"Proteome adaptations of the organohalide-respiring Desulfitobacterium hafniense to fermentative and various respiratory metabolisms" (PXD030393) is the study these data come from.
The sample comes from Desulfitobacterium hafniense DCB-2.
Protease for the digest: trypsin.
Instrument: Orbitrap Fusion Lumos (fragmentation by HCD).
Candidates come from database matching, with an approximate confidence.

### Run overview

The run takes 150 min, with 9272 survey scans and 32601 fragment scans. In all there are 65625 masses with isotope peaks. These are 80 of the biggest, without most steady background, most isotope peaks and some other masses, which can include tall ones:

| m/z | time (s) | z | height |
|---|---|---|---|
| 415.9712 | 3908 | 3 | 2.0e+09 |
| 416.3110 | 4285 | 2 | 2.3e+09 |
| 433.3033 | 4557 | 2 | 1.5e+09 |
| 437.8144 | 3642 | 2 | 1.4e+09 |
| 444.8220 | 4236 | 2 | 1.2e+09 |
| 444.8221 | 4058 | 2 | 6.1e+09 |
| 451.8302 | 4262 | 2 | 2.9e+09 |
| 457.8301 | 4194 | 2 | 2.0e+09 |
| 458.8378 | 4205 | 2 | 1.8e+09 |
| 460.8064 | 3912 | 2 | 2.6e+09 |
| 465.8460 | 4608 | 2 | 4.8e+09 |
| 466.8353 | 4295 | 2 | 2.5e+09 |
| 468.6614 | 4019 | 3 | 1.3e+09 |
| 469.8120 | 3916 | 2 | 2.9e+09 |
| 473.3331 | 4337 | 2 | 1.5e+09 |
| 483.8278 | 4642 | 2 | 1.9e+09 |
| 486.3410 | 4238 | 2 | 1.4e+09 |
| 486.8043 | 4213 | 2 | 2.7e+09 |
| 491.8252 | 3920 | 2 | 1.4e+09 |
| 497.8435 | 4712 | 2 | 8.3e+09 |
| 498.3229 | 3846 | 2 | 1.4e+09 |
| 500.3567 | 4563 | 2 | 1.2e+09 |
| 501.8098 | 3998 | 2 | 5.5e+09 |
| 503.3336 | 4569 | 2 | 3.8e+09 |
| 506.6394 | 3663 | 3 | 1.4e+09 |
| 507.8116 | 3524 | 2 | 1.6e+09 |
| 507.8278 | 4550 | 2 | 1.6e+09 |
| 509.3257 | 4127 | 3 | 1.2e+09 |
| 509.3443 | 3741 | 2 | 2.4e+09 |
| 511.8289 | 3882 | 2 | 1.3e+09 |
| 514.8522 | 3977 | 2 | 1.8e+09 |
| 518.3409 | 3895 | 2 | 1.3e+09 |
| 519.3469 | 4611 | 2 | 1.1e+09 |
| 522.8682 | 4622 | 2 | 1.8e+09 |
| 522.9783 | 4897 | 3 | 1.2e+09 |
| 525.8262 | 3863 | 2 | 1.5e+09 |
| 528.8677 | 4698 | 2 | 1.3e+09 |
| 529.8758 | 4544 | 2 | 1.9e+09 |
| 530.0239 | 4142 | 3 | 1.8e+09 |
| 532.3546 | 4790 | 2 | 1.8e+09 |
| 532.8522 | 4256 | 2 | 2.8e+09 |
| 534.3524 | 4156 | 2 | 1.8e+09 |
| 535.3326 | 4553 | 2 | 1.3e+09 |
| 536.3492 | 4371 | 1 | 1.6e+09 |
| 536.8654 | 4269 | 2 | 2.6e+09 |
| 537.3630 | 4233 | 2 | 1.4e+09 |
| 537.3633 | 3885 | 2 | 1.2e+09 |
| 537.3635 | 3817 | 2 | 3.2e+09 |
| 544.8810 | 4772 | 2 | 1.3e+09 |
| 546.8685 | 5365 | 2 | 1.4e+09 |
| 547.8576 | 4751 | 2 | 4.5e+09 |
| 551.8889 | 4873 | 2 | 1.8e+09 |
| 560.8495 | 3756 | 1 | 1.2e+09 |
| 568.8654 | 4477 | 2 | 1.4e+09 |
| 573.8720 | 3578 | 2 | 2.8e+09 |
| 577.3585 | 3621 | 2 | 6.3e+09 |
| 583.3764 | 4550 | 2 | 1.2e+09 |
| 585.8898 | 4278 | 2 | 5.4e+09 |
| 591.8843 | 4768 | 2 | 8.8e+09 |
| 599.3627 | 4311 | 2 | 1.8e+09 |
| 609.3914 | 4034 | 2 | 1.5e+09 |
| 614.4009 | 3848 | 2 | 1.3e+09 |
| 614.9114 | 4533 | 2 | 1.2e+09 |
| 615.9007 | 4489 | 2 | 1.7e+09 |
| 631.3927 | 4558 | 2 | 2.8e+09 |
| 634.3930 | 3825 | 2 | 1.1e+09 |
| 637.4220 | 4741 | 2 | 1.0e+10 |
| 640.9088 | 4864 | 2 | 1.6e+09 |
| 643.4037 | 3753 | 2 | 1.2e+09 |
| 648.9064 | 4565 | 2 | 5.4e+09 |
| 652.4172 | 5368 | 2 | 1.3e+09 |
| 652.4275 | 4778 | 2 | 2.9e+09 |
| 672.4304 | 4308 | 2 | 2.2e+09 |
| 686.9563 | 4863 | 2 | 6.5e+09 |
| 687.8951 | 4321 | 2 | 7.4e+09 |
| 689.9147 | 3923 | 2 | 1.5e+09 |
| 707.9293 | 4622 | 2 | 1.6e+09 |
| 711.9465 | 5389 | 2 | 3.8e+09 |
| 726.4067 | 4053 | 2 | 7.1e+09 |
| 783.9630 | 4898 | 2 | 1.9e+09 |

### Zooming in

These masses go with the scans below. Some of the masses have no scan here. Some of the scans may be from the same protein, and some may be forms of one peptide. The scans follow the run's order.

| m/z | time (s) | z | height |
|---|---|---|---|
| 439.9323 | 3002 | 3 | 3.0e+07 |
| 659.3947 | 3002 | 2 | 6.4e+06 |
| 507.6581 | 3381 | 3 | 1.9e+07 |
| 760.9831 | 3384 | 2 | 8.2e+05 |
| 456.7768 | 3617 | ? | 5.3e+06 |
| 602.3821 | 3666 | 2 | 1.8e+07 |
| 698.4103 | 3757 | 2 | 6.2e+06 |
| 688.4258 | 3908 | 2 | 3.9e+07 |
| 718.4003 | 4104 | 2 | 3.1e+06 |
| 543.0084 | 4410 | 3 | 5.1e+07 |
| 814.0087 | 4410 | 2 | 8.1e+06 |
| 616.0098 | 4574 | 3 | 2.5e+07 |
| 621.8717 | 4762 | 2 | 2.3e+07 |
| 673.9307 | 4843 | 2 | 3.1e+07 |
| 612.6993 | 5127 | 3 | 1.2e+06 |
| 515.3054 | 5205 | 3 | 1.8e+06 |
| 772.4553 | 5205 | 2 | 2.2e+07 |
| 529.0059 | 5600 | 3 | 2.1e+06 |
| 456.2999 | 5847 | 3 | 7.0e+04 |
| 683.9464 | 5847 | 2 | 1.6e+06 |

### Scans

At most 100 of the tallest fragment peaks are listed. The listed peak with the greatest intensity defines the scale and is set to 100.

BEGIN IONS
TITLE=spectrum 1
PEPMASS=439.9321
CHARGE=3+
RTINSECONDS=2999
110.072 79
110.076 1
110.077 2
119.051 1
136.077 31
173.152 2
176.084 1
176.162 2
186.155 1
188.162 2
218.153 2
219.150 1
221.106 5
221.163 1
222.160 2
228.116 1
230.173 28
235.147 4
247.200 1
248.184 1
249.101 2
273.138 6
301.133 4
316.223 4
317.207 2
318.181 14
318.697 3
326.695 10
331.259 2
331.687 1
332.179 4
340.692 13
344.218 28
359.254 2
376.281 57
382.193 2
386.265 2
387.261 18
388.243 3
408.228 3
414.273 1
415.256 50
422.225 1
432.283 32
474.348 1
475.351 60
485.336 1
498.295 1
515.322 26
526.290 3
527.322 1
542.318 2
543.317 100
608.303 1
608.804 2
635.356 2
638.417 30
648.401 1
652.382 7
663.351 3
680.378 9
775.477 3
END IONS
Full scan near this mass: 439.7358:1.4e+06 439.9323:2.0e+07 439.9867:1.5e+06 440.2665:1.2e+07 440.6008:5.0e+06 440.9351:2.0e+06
Fragment ions: y1 = 376.28 | y2 = 475.35 | y3 = 638.42 | y4 = 775.48 | y4++ = 388.24 | b1 = 344.22 | b2 = 415.26 | b3 = 543.32 | b4 = 680.38 | b4++ = 340.69 | b5++ = 422.23 | y1-NH3 = 359.25 | b3-NH3 = 526.29 | b4-NH3 = 663.35 | b4-H2O++ = 331.69 | b4-NH3++ = 332.18 | a1 = 316.22 | a2 = 387.26 | a3 = 515.32 | a4 = 652.38 | int. HY-CO = 273.14 | int. HY = 301.13 | imm H = 110.07 | imm Y = 136.08 | tag ion = 230.17
Sequence: (tmt)-NAQHYVK(tmt) - high, 99%

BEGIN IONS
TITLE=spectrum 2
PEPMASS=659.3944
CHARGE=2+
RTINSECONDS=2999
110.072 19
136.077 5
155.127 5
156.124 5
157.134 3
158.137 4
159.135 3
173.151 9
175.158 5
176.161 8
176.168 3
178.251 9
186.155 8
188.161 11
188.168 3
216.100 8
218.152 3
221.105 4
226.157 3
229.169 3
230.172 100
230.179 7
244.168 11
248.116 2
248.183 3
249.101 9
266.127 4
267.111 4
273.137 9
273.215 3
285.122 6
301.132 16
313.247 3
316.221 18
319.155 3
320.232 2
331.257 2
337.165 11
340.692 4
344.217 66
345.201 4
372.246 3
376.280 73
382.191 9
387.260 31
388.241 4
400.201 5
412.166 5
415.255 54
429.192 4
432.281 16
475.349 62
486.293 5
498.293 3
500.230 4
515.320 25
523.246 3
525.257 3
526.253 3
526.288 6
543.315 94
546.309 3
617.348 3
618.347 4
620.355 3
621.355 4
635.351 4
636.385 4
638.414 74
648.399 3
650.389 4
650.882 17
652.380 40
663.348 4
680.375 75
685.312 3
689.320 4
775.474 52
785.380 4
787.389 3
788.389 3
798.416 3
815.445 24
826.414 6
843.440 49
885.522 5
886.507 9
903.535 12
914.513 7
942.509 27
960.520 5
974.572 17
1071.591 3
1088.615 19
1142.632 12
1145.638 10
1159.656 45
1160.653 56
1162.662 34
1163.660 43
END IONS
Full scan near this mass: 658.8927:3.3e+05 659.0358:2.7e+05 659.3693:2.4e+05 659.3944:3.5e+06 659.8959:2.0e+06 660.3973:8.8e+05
Same neutral mass as scan 1, in a different charge state and at about the same time. Shared peaks include that scan's b3, b4, b4++, y1, y2, y3, y4 and y4++.
Fragment ions: y1 = 376.28 | y2 = 475.35 | y3 = 638.41 | y4 = 775.47 | y4++ = 388.24 | y5 = 903.54 | y6 = 974.57 | b1 = 344.22 | b2 = 415.26 | b3 = 543.32 | b4 = 680.38 | b4++ = 340.69 | b5 = 843.44 | b6 = 942.51 | y5-NH3 = 886.51 | b3-NH3 = 526.29 | b4-NH3 = 663.35 | b5-NH3 = 826.41 | a1 = 316.22 | a2 = 387.26 | a3 = 515.32 | a4 = 652.38 | a5 = 815.45 | a6 = 914.51 | precursor-H2O++ = 650.39 | precursor-NH3++ = 650.88 | int. QH = 266.13 | int. HY-CO = 273.14 | int. HY = 301.13 | int. AQH = 337.17 | int. HYV = 400.20 | int. QHY = 429.19 | int. AQHY = 500.23 | imm H = 110.07 | imm Y = 136.08 | tag ion = 230.17
Sequence: (tmt)-NAQHYVK(tmt) - high, 99%

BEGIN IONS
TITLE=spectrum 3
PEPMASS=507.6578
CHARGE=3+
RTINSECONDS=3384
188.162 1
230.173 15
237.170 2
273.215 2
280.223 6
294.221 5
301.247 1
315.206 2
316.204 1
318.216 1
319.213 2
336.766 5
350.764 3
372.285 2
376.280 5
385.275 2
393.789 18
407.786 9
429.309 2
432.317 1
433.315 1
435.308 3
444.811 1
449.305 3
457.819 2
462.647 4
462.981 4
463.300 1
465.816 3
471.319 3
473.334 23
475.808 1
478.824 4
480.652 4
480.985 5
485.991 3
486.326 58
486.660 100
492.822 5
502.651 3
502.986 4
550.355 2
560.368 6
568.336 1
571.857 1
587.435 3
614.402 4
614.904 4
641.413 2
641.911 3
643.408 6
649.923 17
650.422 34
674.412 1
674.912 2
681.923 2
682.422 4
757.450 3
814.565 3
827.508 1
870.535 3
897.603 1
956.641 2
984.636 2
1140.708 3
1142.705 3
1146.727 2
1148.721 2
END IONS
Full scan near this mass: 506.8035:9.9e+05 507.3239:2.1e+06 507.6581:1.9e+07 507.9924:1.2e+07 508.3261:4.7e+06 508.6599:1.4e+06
Fragment ions: y1 = 376.28 | y2 = 473.33 | y2++ = 237.17 | y3 = 560.37 | b1 = 587.44 | b1++ = 294.22 | b2++ = 350.76 | b3 = 814.57 | b3++ = 407.79 | y4-CH4SO = 643.41 | y5-CH4SO = 757.45 | y6-CH4SO = 870.54 | b4-CH4SO = 897.60 | b5-CH4SO = 984.64 | precursor-CH4SO+++ = 486.33 | tag ion = 230.17 | precursor-CH4SO+++ iso1 = 486.66
Sequence: (tmt)-K(tmt)LNM(ox)SPK(tmt) - fairly high, 90%

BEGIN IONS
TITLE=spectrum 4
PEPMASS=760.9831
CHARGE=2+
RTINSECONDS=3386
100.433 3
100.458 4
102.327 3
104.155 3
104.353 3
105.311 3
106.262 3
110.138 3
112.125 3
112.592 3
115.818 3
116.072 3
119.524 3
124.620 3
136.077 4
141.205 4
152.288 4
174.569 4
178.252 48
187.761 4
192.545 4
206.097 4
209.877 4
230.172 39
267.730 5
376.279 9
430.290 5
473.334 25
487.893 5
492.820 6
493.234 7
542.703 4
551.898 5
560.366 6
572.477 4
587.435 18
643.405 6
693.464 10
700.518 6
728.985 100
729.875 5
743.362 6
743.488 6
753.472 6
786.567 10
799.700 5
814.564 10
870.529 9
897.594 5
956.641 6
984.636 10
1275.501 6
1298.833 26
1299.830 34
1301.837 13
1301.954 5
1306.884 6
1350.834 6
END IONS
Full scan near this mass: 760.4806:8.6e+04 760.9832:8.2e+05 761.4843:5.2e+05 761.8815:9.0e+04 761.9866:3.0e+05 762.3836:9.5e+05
The same neutral mass as scan 3, at another charge and at about the same time. The peaks in common include that scan's b1, b3, y1, y2 and y3.
Fragment ions: y1 = 376.28 | y2 = 473.33 | y3 = 560.37 | b1 = 587.44 | b2 = 700.52 | b3 = 814.56 | y4-CH4SO = 643.41 | y6-CH4SO = 870.53 | b5-CH4SO = 984.64 | a3 = 786.57 | precursor-CH4SO++ = 728.99 | tag ion = 230.17
Sequence: (tmt)-K(tmt)LNM(ox)SPK(tmt) - high, 98%

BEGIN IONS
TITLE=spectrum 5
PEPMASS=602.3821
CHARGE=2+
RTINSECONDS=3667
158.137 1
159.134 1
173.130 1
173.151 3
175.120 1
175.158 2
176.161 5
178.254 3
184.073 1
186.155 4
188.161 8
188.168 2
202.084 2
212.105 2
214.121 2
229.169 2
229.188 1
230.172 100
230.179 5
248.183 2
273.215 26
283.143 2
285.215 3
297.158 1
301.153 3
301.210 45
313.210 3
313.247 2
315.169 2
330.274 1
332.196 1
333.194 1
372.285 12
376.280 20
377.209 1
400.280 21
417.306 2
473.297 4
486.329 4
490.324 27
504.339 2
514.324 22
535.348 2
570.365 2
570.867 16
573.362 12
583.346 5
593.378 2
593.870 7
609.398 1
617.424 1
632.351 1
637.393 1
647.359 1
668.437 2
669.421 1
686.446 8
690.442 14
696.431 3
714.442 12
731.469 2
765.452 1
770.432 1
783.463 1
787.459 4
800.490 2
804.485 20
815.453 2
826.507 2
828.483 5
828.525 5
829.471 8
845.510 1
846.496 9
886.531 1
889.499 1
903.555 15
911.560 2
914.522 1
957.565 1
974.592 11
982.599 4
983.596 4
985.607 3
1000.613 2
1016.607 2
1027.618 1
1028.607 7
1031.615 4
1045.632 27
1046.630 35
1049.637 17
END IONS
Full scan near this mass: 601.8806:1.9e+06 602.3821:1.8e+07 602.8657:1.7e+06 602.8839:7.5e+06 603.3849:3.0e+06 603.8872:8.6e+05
Fragment ions: y1 = 376.28 | y2 = 490.32 | y4 = 690.44 | y5 = 804.49 | y6 = 903.56 | b1 = 301.21 | b2 = 400.28 | b3 = 514.32 | b5 = 714.44 | b6 = 828.48 | y2-NH3 = 473.30 | y5-NH3 = 787.46 | y6-NH3 = 886.53 | b4-H2O = 583.35 | b5-H2O = 696.43 | a1 = 273.22 | a2 = 372.29 | a3 = 486.33 | a5 = 686.45 | a6 = 800.49 | precursor-H2O++ = 593.38 | precursor-NH3++ = 593.87 | int. NS-H2O = 184.07 | int. NS = 202.08 | int. VN = 214.12 | int. VNS-H2O = 283.14 | int. NSI-H2O = 297.16 | int. VNS = 301.15 | int. NSI = 315.17 | tag ion = 230.17
Sequence: (tmt)-AVNSINK(tmt) - fairly high, 90%

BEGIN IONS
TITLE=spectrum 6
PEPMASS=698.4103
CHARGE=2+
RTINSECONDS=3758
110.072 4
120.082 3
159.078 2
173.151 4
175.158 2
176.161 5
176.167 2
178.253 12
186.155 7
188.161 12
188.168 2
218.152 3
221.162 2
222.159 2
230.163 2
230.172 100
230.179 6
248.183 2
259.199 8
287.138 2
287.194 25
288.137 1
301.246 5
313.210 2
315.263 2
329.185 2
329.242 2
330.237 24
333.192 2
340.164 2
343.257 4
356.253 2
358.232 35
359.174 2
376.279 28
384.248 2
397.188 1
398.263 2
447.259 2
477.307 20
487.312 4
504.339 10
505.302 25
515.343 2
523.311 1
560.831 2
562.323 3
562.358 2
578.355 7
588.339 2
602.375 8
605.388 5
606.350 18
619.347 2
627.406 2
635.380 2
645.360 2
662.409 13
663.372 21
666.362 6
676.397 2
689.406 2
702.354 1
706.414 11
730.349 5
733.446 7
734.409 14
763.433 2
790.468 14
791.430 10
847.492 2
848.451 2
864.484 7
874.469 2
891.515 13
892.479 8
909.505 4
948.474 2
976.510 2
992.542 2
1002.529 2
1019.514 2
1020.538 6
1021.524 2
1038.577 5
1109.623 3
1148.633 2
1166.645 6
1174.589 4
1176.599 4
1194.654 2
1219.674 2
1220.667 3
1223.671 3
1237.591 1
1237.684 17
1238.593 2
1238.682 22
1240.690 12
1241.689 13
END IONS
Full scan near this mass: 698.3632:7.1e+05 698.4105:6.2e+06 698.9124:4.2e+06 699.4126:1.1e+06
Fragment ions: y1 = 376.28 | y2 = 504.34 | y3 = 605.39 | y4 = 662.41 | y5 = 733.45 | y6 = 790.47 | y7 = 891.52 | y8 = 1038.58 | y9 = 1109.62 | b1 = 287.19 | b2 = 358.23 | b3 = 505.30 | b4 = 606.35 | b5 = 663.37 | b6 = 734.41 | b7 = 791.43 | b8 = 892.48 | b9 = 1020.54 | y2-NH3 = 487.31 | b4-H2O = 588.34 | b5-H2O = 645.36 | b8-H2O = 874.47 | b9-H2O = 1002.53 | a1 = 259.20 | a2 = 330.24 | a3 = 477.31 | a4 = 578.36 | a5 = 635.38 | a6 = 706.41 | a7 = 763.43 | a8 = 864.48 | a9 = 992.54 | precursor-H2O++ = 689.41 | int. TG = 159.08 | int. GTQ = 287.14 | imm F = 120.08 | tag ion = 230.17
Sequence: (tmt)-GAFTGAGTQK(tmt) - high, 99%

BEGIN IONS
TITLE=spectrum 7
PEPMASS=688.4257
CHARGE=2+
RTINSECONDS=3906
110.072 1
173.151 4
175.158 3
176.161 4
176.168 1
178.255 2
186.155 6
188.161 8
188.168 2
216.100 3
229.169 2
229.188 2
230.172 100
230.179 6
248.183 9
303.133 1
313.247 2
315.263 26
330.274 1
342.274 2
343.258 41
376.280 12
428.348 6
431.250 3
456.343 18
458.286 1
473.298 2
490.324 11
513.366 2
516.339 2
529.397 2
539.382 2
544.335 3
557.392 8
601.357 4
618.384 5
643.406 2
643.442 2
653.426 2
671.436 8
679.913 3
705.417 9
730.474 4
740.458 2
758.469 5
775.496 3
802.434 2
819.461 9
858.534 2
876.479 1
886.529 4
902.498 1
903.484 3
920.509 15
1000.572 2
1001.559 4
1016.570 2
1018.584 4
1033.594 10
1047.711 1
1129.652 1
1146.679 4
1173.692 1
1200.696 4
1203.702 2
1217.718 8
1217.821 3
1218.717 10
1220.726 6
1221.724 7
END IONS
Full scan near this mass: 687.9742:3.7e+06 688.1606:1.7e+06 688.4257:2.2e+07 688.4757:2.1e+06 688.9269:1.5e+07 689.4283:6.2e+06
Fragment ions: y1 = 376.28 | y2 = 490.32 | y3 = 618.38 | y4 = 705.42 | y5 = 819.46 | y6 = 920.51 | y7 = 1033.59 | b1 = 343.26 | b2 = 456.34 | b3 = 557.39 | b4 = 671.44 | b5 = 758.47 | b6 = 886.53 | b7 = 1000.57 | y2-NH3 = 473.30 | y3-NH3 = 601.36 | y5-NH3 = 802.43 | y6-H2O = 902.50 | y6-NH3 = 903.48 | y7-NH3 = 1016.57 | b3-H2O = 539.38 | b4-H2O = 653.43 | b5-H2O = 740.46 | a1 = 315.26 | a2 = 428.35 | a3 = 529.40 | a4 = 643.44 | a5 = 730.47 | a6 = 858.53 | precursor-NH3++ = 679.91 | int. TN = 216.10 | int. TNS = 303.13 | tag ion = 230.17
Sequence: (tmt)-LITNSQNK(tmt) - high, 99%

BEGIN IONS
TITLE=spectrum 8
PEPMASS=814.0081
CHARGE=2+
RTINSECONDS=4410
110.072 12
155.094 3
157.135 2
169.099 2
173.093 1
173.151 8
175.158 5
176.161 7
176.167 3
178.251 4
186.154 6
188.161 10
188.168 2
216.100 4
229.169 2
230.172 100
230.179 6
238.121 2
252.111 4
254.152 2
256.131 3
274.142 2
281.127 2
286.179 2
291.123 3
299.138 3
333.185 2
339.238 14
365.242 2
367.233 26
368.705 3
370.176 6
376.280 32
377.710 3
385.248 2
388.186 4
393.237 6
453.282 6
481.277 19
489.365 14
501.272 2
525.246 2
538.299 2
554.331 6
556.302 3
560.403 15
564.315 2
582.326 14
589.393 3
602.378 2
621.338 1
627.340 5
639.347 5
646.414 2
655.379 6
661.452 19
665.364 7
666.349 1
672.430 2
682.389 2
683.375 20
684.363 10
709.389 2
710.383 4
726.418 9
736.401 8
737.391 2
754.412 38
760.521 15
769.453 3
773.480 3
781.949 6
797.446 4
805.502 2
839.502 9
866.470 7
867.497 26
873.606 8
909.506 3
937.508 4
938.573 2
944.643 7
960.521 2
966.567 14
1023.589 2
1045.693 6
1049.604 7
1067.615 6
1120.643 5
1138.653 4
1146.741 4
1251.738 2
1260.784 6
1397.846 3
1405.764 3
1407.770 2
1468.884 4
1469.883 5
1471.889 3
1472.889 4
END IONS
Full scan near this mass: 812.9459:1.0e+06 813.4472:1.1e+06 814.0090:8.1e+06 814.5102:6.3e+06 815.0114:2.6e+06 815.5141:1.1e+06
Fragment ions: y1 = 376.28 | y2 = 489.37 | y3 = 560.40 | y4 = 661.45 | y5 = 760.52 | y6 = 873.61 | y7 = 944.64 | y8 = 1045.69 | y9 = 1146.74 | y10 = 1260.78 | b1 = 367.23 | b2 = 481.28 | b3 = 582.33 | b4 = 683.38 | b5 = 754.41 | b5++ = 377.71 | b6 = 867.50 | b7 = 966.57 | b8 = 1067.62 | b9 = 1138.65 | b10 = 1251.74 | b3-H2O = 564.32 | b4-H2O = 665.36 | b4-NH3 = 666.35 | b5-H2O = 736.40 | b5-NH3 = 737.39 | b5-H2O++ = 368.71 | b8-H2O = 1049.60 | b9-H2O = 1120.64 | a1 = 339.24 | a2 = 453.28 | a3 = 554.33 | a4 = 655.38 | a5 = 726.42 | a6 = 839.50 | a7 = 938.57 | precursor-NH3++ = 805.50 | int. TA = 173.09 | int. NT = 216.10 | int. TTA-H2O = 256.13 | int. TTA = 274.14 | int. TAI = 286.18 | int. TAIV = 385.25 | int. NTTA = 388.19 | imm H = 110.07 | tag ion = 230.17
Sequence: (tmt)-HNTTAIVTALK(tmt) - high, 99%

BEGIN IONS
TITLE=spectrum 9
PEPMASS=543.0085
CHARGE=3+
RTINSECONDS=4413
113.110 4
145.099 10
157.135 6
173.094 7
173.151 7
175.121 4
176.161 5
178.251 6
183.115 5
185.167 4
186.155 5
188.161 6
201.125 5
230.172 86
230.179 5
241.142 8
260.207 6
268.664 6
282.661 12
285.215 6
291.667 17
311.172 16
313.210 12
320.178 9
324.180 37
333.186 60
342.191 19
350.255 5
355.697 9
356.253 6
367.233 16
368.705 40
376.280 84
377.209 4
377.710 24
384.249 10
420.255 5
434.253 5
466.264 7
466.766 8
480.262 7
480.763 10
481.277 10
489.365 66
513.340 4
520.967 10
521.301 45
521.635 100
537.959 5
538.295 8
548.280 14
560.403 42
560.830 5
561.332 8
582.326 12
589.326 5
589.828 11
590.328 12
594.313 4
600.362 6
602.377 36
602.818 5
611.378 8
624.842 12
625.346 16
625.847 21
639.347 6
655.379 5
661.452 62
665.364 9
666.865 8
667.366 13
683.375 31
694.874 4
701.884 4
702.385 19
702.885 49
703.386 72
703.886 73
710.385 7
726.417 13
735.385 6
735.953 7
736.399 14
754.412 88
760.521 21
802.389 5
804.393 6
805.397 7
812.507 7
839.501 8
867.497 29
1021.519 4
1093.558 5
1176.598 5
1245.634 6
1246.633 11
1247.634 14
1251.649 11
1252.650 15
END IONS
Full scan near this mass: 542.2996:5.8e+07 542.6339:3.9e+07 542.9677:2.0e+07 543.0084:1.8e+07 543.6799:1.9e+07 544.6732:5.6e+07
Same neutral mass as scan 8, at another charge and at about the same time. Shared peaks include that scan's b5, b5++, b6, y1, y2, y3, y4 and y5.
Fragment ions: y1 = 376.28 | y2 = 489.37 | y3 = 560.40 | y4 = 661.45 | y5 = 760.52 | b1 = 367.23 | b2 = 481.28 | b2++ = 241.14 | b3 = 582.33 | b3++ = 291.67 | b4 = 683.38 | b4++ = 342.19 | b5 = 754.41 | b5++ = 377.71 | b6 = 867.50 | b6++ = 434.25 | b3-H2O++ = 282.66 | b4-H2O = 665.36 | b4-H2O++ = 333.19 | b5-H2O = 736.40 | b5-H2O++ = 368.71 | b9-H2O++ = 560.83 | a4 = 655.38 | a5 = 726.42 | a6 = 839.50 | tag ion = 230.17
Sequence: (tmt)-HNTTAIVTALK(tmt) - high, 99%

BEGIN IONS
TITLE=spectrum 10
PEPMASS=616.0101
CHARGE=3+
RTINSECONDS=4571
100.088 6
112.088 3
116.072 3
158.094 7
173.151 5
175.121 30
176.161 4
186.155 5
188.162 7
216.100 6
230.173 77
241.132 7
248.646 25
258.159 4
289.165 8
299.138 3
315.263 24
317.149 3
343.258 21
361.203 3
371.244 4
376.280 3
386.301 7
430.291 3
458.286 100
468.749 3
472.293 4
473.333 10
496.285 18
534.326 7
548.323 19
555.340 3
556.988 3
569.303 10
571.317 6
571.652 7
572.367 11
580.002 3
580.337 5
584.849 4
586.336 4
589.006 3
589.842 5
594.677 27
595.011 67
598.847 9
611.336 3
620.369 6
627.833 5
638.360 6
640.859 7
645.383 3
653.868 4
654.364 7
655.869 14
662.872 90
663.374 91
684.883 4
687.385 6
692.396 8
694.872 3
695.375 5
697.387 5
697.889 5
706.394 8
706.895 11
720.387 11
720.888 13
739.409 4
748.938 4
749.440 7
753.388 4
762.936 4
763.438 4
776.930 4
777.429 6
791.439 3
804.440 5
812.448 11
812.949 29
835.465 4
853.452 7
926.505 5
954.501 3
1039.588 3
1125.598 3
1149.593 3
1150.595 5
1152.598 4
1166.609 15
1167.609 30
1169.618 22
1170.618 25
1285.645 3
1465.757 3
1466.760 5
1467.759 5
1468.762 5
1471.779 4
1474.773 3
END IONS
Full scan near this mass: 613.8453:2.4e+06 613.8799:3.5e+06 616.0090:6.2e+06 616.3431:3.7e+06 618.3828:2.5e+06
Fragment ions: no assignments
Sequence: no reliable match

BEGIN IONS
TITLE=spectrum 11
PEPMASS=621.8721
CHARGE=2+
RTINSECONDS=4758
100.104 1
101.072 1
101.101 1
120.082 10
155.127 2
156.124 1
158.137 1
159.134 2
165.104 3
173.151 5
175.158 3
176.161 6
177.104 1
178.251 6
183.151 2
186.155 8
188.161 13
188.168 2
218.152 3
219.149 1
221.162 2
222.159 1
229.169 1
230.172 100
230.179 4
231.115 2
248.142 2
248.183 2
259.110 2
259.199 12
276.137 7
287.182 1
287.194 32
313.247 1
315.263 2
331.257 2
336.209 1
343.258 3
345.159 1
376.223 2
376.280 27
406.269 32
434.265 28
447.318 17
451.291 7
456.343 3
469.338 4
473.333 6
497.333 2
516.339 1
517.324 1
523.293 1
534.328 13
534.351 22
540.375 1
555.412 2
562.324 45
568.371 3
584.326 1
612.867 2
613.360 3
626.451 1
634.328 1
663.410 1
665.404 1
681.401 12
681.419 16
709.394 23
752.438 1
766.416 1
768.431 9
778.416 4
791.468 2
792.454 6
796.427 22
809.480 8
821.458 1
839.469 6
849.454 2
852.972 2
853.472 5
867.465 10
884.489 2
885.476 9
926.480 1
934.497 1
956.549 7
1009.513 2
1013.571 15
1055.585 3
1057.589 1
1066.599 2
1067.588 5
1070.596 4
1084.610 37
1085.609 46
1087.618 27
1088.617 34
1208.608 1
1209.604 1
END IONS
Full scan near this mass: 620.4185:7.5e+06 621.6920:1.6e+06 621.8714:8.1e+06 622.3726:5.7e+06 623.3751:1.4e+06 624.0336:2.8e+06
Fragment ions: y1 = 376.28 | y2 = 447.32 | y3 = 534.35 | y4 = 681.42 | y5 = 809.48 | y6 = 956.55 | b1 = 287.19 | b2 = 434.27 | b3 = 562.32 | b4 = 709.39 | b5 = 796.43 | b6 = 867.47 | y3-H2O = 516.34 | y3-NH3 = 517.32 | y4-H2O = 663.41 | y5-H2O = 791.47 | y5-NH3 = 792.45 | b5-H2O = 778.42 | b6-H2O = 849.45 | a1 = 259.20 | a2 = 406.27 | a3 = 534.33 | a4 = 681.40 | a5 = 768.43 | a6 = 839.47 | precursor-H2O++ = 612.87 | precursor-NH3++ = 613.36 | int. FQ-CO = 248.14 | int. FQ = 276.14 | imm Q = 101.07 | imm F = 120.08 | tag ion = 230.17
Sequence: (tmt)-GFQFSAK(tmt) - high, 99%

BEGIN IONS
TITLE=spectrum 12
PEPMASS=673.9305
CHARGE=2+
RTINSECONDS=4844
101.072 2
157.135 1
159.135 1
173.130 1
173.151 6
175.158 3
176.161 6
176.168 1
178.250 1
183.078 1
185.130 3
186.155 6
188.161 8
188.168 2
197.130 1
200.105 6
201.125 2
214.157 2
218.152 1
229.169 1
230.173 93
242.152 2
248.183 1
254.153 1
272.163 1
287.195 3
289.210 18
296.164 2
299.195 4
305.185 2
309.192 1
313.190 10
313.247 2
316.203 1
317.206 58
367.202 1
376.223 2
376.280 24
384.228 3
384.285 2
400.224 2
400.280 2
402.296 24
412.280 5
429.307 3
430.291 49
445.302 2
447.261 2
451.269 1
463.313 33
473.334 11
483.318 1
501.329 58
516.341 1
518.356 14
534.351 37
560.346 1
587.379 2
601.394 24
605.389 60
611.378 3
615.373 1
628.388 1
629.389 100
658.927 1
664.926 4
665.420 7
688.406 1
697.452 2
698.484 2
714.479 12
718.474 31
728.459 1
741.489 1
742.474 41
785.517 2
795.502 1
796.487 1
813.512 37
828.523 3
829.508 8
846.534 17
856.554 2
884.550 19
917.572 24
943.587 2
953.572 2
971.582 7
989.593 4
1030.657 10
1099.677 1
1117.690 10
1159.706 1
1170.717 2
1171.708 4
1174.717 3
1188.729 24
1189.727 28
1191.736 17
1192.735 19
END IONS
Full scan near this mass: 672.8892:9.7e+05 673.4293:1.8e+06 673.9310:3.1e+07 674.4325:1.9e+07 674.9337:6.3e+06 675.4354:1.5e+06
Fragment ions: y1 = 376.28 | y2 = 463.31 | y3 = 534.35 | y4 = 605.39 | y5 = 718.47 | y6 = 846.53 | y7 = 917.57 | y8 = 1030.66 | b1 = 317.21 | b2 = 430.29 | b3 = 501.33 | b4 = 629.39 | b5 = 742.47 | b6 = 813.51 | b7 = 884.55 | b8 = 971.58 | y2-H2O = 445.30 | y3-H2O = 516.34 | y4-H2O = 587.38 | y6-H2O = 828.52 | y6-NH3 = 829.51 | b2-H2O = 412.28 | b3-H2O = 483.32 | b4-H2O = 611.38 | b6-H2O = 795.50 | b6-NH3 = 796.49 | b8-H2O = 953.57 | a1 = 289.21 | a2 = 402.30 | a3 = 473.33 | a4 = 601.39 | a5 = 714.48 | a6 = 785.52 | a7 = 856.55 | a8 = 943.59 | precursor-H2O++ = 664.93 | precursor-NH3++ = 665.42 | int. LA-CO = 157.14 | int. LA = 185.13 | int. AQ = 200.11 | int. QI-CO = 214.16 | int. QI = 242.15 | int. LAQ = 313.19 | int. AQIA = 384.23 | imm Q = 101.07 | tag ion = 230.17
Sequence: (tmt)-SLAQIAASK(tmt) - high, 99%

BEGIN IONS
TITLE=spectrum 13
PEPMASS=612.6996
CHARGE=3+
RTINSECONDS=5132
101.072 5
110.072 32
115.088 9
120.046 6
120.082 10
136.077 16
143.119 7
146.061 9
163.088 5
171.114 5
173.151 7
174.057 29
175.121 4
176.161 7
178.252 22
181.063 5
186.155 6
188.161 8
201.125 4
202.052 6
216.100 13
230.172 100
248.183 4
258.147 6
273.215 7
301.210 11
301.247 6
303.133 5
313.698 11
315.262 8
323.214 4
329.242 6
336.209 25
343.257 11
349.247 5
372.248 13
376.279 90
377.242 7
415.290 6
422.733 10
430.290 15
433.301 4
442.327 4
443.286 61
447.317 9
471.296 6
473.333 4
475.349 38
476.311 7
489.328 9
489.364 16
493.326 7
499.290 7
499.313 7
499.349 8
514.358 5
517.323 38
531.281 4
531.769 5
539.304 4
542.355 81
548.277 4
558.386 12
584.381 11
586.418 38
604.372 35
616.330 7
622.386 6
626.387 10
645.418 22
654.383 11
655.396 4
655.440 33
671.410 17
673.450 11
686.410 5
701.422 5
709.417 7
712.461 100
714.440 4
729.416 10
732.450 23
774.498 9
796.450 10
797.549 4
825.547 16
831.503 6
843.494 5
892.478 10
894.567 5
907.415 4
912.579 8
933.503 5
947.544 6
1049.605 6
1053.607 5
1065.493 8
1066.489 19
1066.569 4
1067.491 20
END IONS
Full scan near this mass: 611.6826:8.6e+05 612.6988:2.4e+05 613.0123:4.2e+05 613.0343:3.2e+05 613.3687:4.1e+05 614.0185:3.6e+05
Fragment ions: y1 = 376.28 | y2 = 475.35 | y3 = 622.39 | y4 = 709.42 | y5 = 796.45 | b1 = 301.21 | b2 = 372.25 | b3 = 443.29 | b4 = 542.36 | b5 = 655.44 | b6 = 712.46 | b7 = 825.55 | b8 = 912.58 | y3-CH4SO = 558.39 | y3-H2O = 604.37 | y4-CH4SO = 645.42 | y5-CH4SO = 732.45 | y7-CH4SO = 947.54 | b8-H2O = 894.57 | a1 = 273.22 | a3 = 415.29 | a4 = 514.36 | a7 = 797.55 | int. GIS = 258.15 | int. SQS = 303.13 | imm Q = 101.07 | tag ion = 230.17
Sequence: (tmt)-AAAVLGISQSSM(ox)VK(tmt) - high, 99%

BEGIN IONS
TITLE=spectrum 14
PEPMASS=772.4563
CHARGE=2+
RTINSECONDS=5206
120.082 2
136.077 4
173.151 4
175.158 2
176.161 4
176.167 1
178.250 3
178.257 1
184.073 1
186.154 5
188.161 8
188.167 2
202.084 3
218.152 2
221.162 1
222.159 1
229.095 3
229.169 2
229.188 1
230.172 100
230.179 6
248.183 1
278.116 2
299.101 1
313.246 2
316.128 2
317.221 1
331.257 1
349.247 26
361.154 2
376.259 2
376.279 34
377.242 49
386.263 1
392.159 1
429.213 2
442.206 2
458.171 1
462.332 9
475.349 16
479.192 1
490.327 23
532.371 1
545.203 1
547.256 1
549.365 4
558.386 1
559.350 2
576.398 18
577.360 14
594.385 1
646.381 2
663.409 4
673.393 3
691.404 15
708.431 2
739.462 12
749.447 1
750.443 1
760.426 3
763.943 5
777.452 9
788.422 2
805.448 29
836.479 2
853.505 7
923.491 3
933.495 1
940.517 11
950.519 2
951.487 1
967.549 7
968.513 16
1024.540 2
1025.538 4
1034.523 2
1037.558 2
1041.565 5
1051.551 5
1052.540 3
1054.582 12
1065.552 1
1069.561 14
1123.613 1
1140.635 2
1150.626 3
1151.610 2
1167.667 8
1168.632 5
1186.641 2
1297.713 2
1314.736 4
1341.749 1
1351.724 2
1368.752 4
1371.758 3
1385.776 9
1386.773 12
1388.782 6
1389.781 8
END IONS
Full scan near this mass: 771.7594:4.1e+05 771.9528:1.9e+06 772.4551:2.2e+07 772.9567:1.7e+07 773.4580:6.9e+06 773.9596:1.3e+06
Fragment ions: y1 = 376.28 | y2 = 475.35 | y3 = 576.40 | y4 = 739.46 | y5 = 853.51 | y6 = 967.55 | y7 = 1054.58 | y8 = 1167.67 | b1 = 377.24 | b2 = 490.33 | b3 = 577.36 | b4 = 691.40 | b5 = 805.45 | b6 = 968.51 | b7 = 1069.56 | b8 = 1168.63 | y3-H2O = 558.39 | y5-NH3 = 836.48 | y6-NH3 = 950.52 | y7-NH3 = 1037.56 | b3-H2O = 559.35 | b4-H2O = 673.39 | b5-NH3 = 788.42 | b6-NH3 = 951.49 | b7-H2O = 1051.55 | b7-NH3 = 1052.54 | b8-H2O = 1150.63 | b8-NH3 = 1151.61 | a1 = 349.25 | a2 = 462.33 | a3 = 549.37 | a4 = 663.41 | a5 = 777.45 | a6 = 940.52 | a7 = 1041.57 | a8 = 1140.64 | precursor-NH3++ = 763.94 | int. SN-H2O = 184.07 | int. SN = 202.08 | int. NN = 229.10 | int. NY = 278.12 | int. SNN = 316.13 | int. NNY = 392.16 | int. LSNN = 429.21 | int. SNNY = 479.19 | imm F = 120.08 | imm Y = 136.08 | tag ion = 230.17
Sequence: (tmt)-FLSNNYTVK(tmt) - high, 99%

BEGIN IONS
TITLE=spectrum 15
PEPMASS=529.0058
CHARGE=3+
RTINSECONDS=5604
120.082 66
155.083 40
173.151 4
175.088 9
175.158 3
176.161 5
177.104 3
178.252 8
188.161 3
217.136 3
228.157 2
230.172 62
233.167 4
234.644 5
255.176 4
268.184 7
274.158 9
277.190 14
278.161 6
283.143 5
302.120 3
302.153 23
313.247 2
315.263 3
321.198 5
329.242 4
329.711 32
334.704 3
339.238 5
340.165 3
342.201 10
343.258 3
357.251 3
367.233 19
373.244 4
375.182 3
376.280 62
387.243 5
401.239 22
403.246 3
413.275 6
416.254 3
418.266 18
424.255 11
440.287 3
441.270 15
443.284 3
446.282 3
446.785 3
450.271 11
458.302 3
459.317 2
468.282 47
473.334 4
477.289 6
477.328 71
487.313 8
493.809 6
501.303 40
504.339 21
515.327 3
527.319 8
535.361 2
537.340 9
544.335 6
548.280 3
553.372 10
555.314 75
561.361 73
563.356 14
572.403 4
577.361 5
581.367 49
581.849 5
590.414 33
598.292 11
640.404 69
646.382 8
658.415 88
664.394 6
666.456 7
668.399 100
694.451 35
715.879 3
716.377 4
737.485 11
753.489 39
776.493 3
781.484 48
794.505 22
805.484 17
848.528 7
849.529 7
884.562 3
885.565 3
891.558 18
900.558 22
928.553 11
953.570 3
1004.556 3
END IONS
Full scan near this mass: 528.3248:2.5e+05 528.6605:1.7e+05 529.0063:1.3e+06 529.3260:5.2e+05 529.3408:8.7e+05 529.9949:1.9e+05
Fragment ions: y1 = 376.28 | y2 = 477.33 | y3 = 590.41 | y4 = 737.49 | y5 = 794.51 | y6 = 891.56 | y6++ = 446.28 | b1 = 367.23 | b2 = 468.28 | b2++ = 234.64 | b3 = 581.37 | b4 = 694.45 | b6 = 848.53 | y2-H2O = 459.32 | y3-H2O = 572.40 | y5-H2O = 776.49 | b2-H2O = 450.27 | b3-H2O = 563.36 | a1 = 339.24 | a2 = 440.29 | a3 = 553.37 | a4 = 666.46 | int. PGF = 302.15 | imm F = 120.08 | tag ion = 230.17 | b6 iso1 = 849.53
Sequence: (tmt)-HTIIPGFLTK(tmt) - high, 99%

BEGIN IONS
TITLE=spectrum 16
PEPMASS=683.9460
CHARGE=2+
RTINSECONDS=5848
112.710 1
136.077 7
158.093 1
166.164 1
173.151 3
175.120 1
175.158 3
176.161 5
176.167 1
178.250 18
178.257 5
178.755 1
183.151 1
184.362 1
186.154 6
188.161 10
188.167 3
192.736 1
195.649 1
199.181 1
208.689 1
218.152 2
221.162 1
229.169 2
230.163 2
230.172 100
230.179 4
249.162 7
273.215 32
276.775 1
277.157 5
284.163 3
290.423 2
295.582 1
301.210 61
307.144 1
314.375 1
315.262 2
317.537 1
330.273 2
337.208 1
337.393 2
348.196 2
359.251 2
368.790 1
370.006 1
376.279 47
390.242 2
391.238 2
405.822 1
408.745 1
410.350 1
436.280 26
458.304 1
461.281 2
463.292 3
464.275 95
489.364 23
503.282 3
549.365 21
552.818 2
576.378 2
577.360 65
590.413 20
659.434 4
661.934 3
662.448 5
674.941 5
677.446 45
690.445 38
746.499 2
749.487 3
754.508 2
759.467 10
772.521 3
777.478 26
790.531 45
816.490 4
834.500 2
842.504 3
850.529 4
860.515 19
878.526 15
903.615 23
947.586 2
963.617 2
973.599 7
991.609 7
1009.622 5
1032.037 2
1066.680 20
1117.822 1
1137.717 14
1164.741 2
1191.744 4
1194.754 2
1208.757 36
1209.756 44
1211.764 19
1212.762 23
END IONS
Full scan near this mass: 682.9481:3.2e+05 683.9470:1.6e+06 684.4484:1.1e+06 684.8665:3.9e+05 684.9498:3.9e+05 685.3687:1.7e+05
Fragment ions: y1 = 376.28 | y2 = 489.36 | y3 = 590.41 | y4 = 677.45 | y5 = 790.53 | y6 = 903.62 | y7 = 1066.68 | b1 = 301.21 | b2 = 464.28 | b3 = 577.36 | b4 = 690.45 | b5 = 777.48 | b6 = 878.53 | b7 = 991.61 | y1-NH3 = 359.25 | y4-H2O = 659.43 | y5-H2O = 772.52 | b5-H2O = 759.47 | b6-H2O = 860.52 | b7-H2O = 973.60 | a1 = 273.22 | a2 = 436.28 | a3 = 549.37 | a4 = 662.45 | a5 = 749.49 | a6 = 850.53 | a7 = 963.62 | precursor-H2O++ = 674.94 | int. YI-CO = 249.16 | int. YI = 277.16 | int. YIL = 390.24 | imm Y = 136.08 | tag ion = 230.17
Sequence: (tmt)-AYILSTLK(tmt) - high, 99%

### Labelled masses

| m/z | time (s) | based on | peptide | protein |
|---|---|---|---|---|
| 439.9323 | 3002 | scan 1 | (tmt)-NAQHYVK(tmt) | Periplasmic solute binding protein (B8FYU8) |
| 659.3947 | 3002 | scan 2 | (tmt)-NAQHYVK(tmt) | Periplasmic solute binding protein (B8FYU8) |
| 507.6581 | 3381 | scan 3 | (tmt)-K(tmt)LNM(ox)SPK(tmt) | topA |
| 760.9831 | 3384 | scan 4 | (tmt)-K(tmt)LNM(ox)SPK(tmt) | topA |
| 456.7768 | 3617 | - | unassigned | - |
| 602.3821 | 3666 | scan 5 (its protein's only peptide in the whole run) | (tmt)-AVNSINK(tmt) | HI0933 family protein (B8FPI5) (rests on one peptide) |
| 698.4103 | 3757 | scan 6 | (tmt)-GAFTGAGTQK(tmt) | Stage 0 sporulation protein A homolog (B8FXS0) |
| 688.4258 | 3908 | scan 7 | (tmt)-LITNSQNK(tmt) | Periplasmic solute binding protein (B8FYU8) |
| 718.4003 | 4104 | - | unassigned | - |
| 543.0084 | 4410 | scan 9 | (tmt)-HNTTAIVTALK(tmt) | Periplasmic solute binding protein (B8FYU8) |
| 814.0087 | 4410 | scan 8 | (tmt)-HNTTAIVTALK(tmt) | Periplasmic solute binding protein (B8FYU8) |
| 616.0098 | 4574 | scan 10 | unassigned | - |
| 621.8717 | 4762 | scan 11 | (tmt)-GFQFSAK(tmt) | Gamma-glutamyltransferase (B8FS95) |
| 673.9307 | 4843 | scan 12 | (tmt)-SLAQIAASK(tmt) | Gamma-glutamyltransferase (B8FS95) |
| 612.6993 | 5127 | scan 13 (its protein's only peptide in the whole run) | (tmt)-AAAVLGISQSSM(ox)VK(tmt) | HTH-type transcriptional regulatory protein TyrR (B8FXN8) (rests on one peptide) |
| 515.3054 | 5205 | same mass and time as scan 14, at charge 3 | (tmt)-FLSNNYTVK(tmt) | topA |
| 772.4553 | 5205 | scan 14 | (tmt)-FLSNNYTVK(tmt) | topA |
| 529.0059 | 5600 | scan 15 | (tmt)-HTIIPGFLTK(tmt) | Gamma-glutamyltransferase (B8FS95) |
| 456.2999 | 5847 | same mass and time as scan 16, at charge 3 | (tmt)-AYILSTLK(tmt) | Stage 0 sporulation protein A homolog (B8FXS0) |
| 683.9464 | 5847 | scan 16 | (tmt)-AYILSTLK(tmt) | Stage 0 sporulation protein A homolog (B8FXS0) |

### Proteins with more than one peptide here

- Scans 1, 2, 7, 8 and 9: 3 peptides of Periplasmic solute binding protein (Dhaf_2998, B8FYU8). These scans cover residues 104-111, 167-173 and 318-328 of its 328 residues.
- Scans 3, 4 and 14: 2 peptides of DNA topoisomerase 1 (topA, B8FRH3). These scans cover residues 20-28 and 266-272 of its 696 residues.
- Scans 6 and 16: 2 peptides of Stage 0 sporulation protein A homolog (Dhaf_4674, B8FXS0). These scans cover residues 220-229 and 425-432 of its 463 residues.
- Scans 11, 12 and 15: 3 peptides of Gamma-glutamyltransferase (Dhaf_3867, B8FS95). These scans cover residues 204-212, 282-288 and 416-425 of its 535 residues.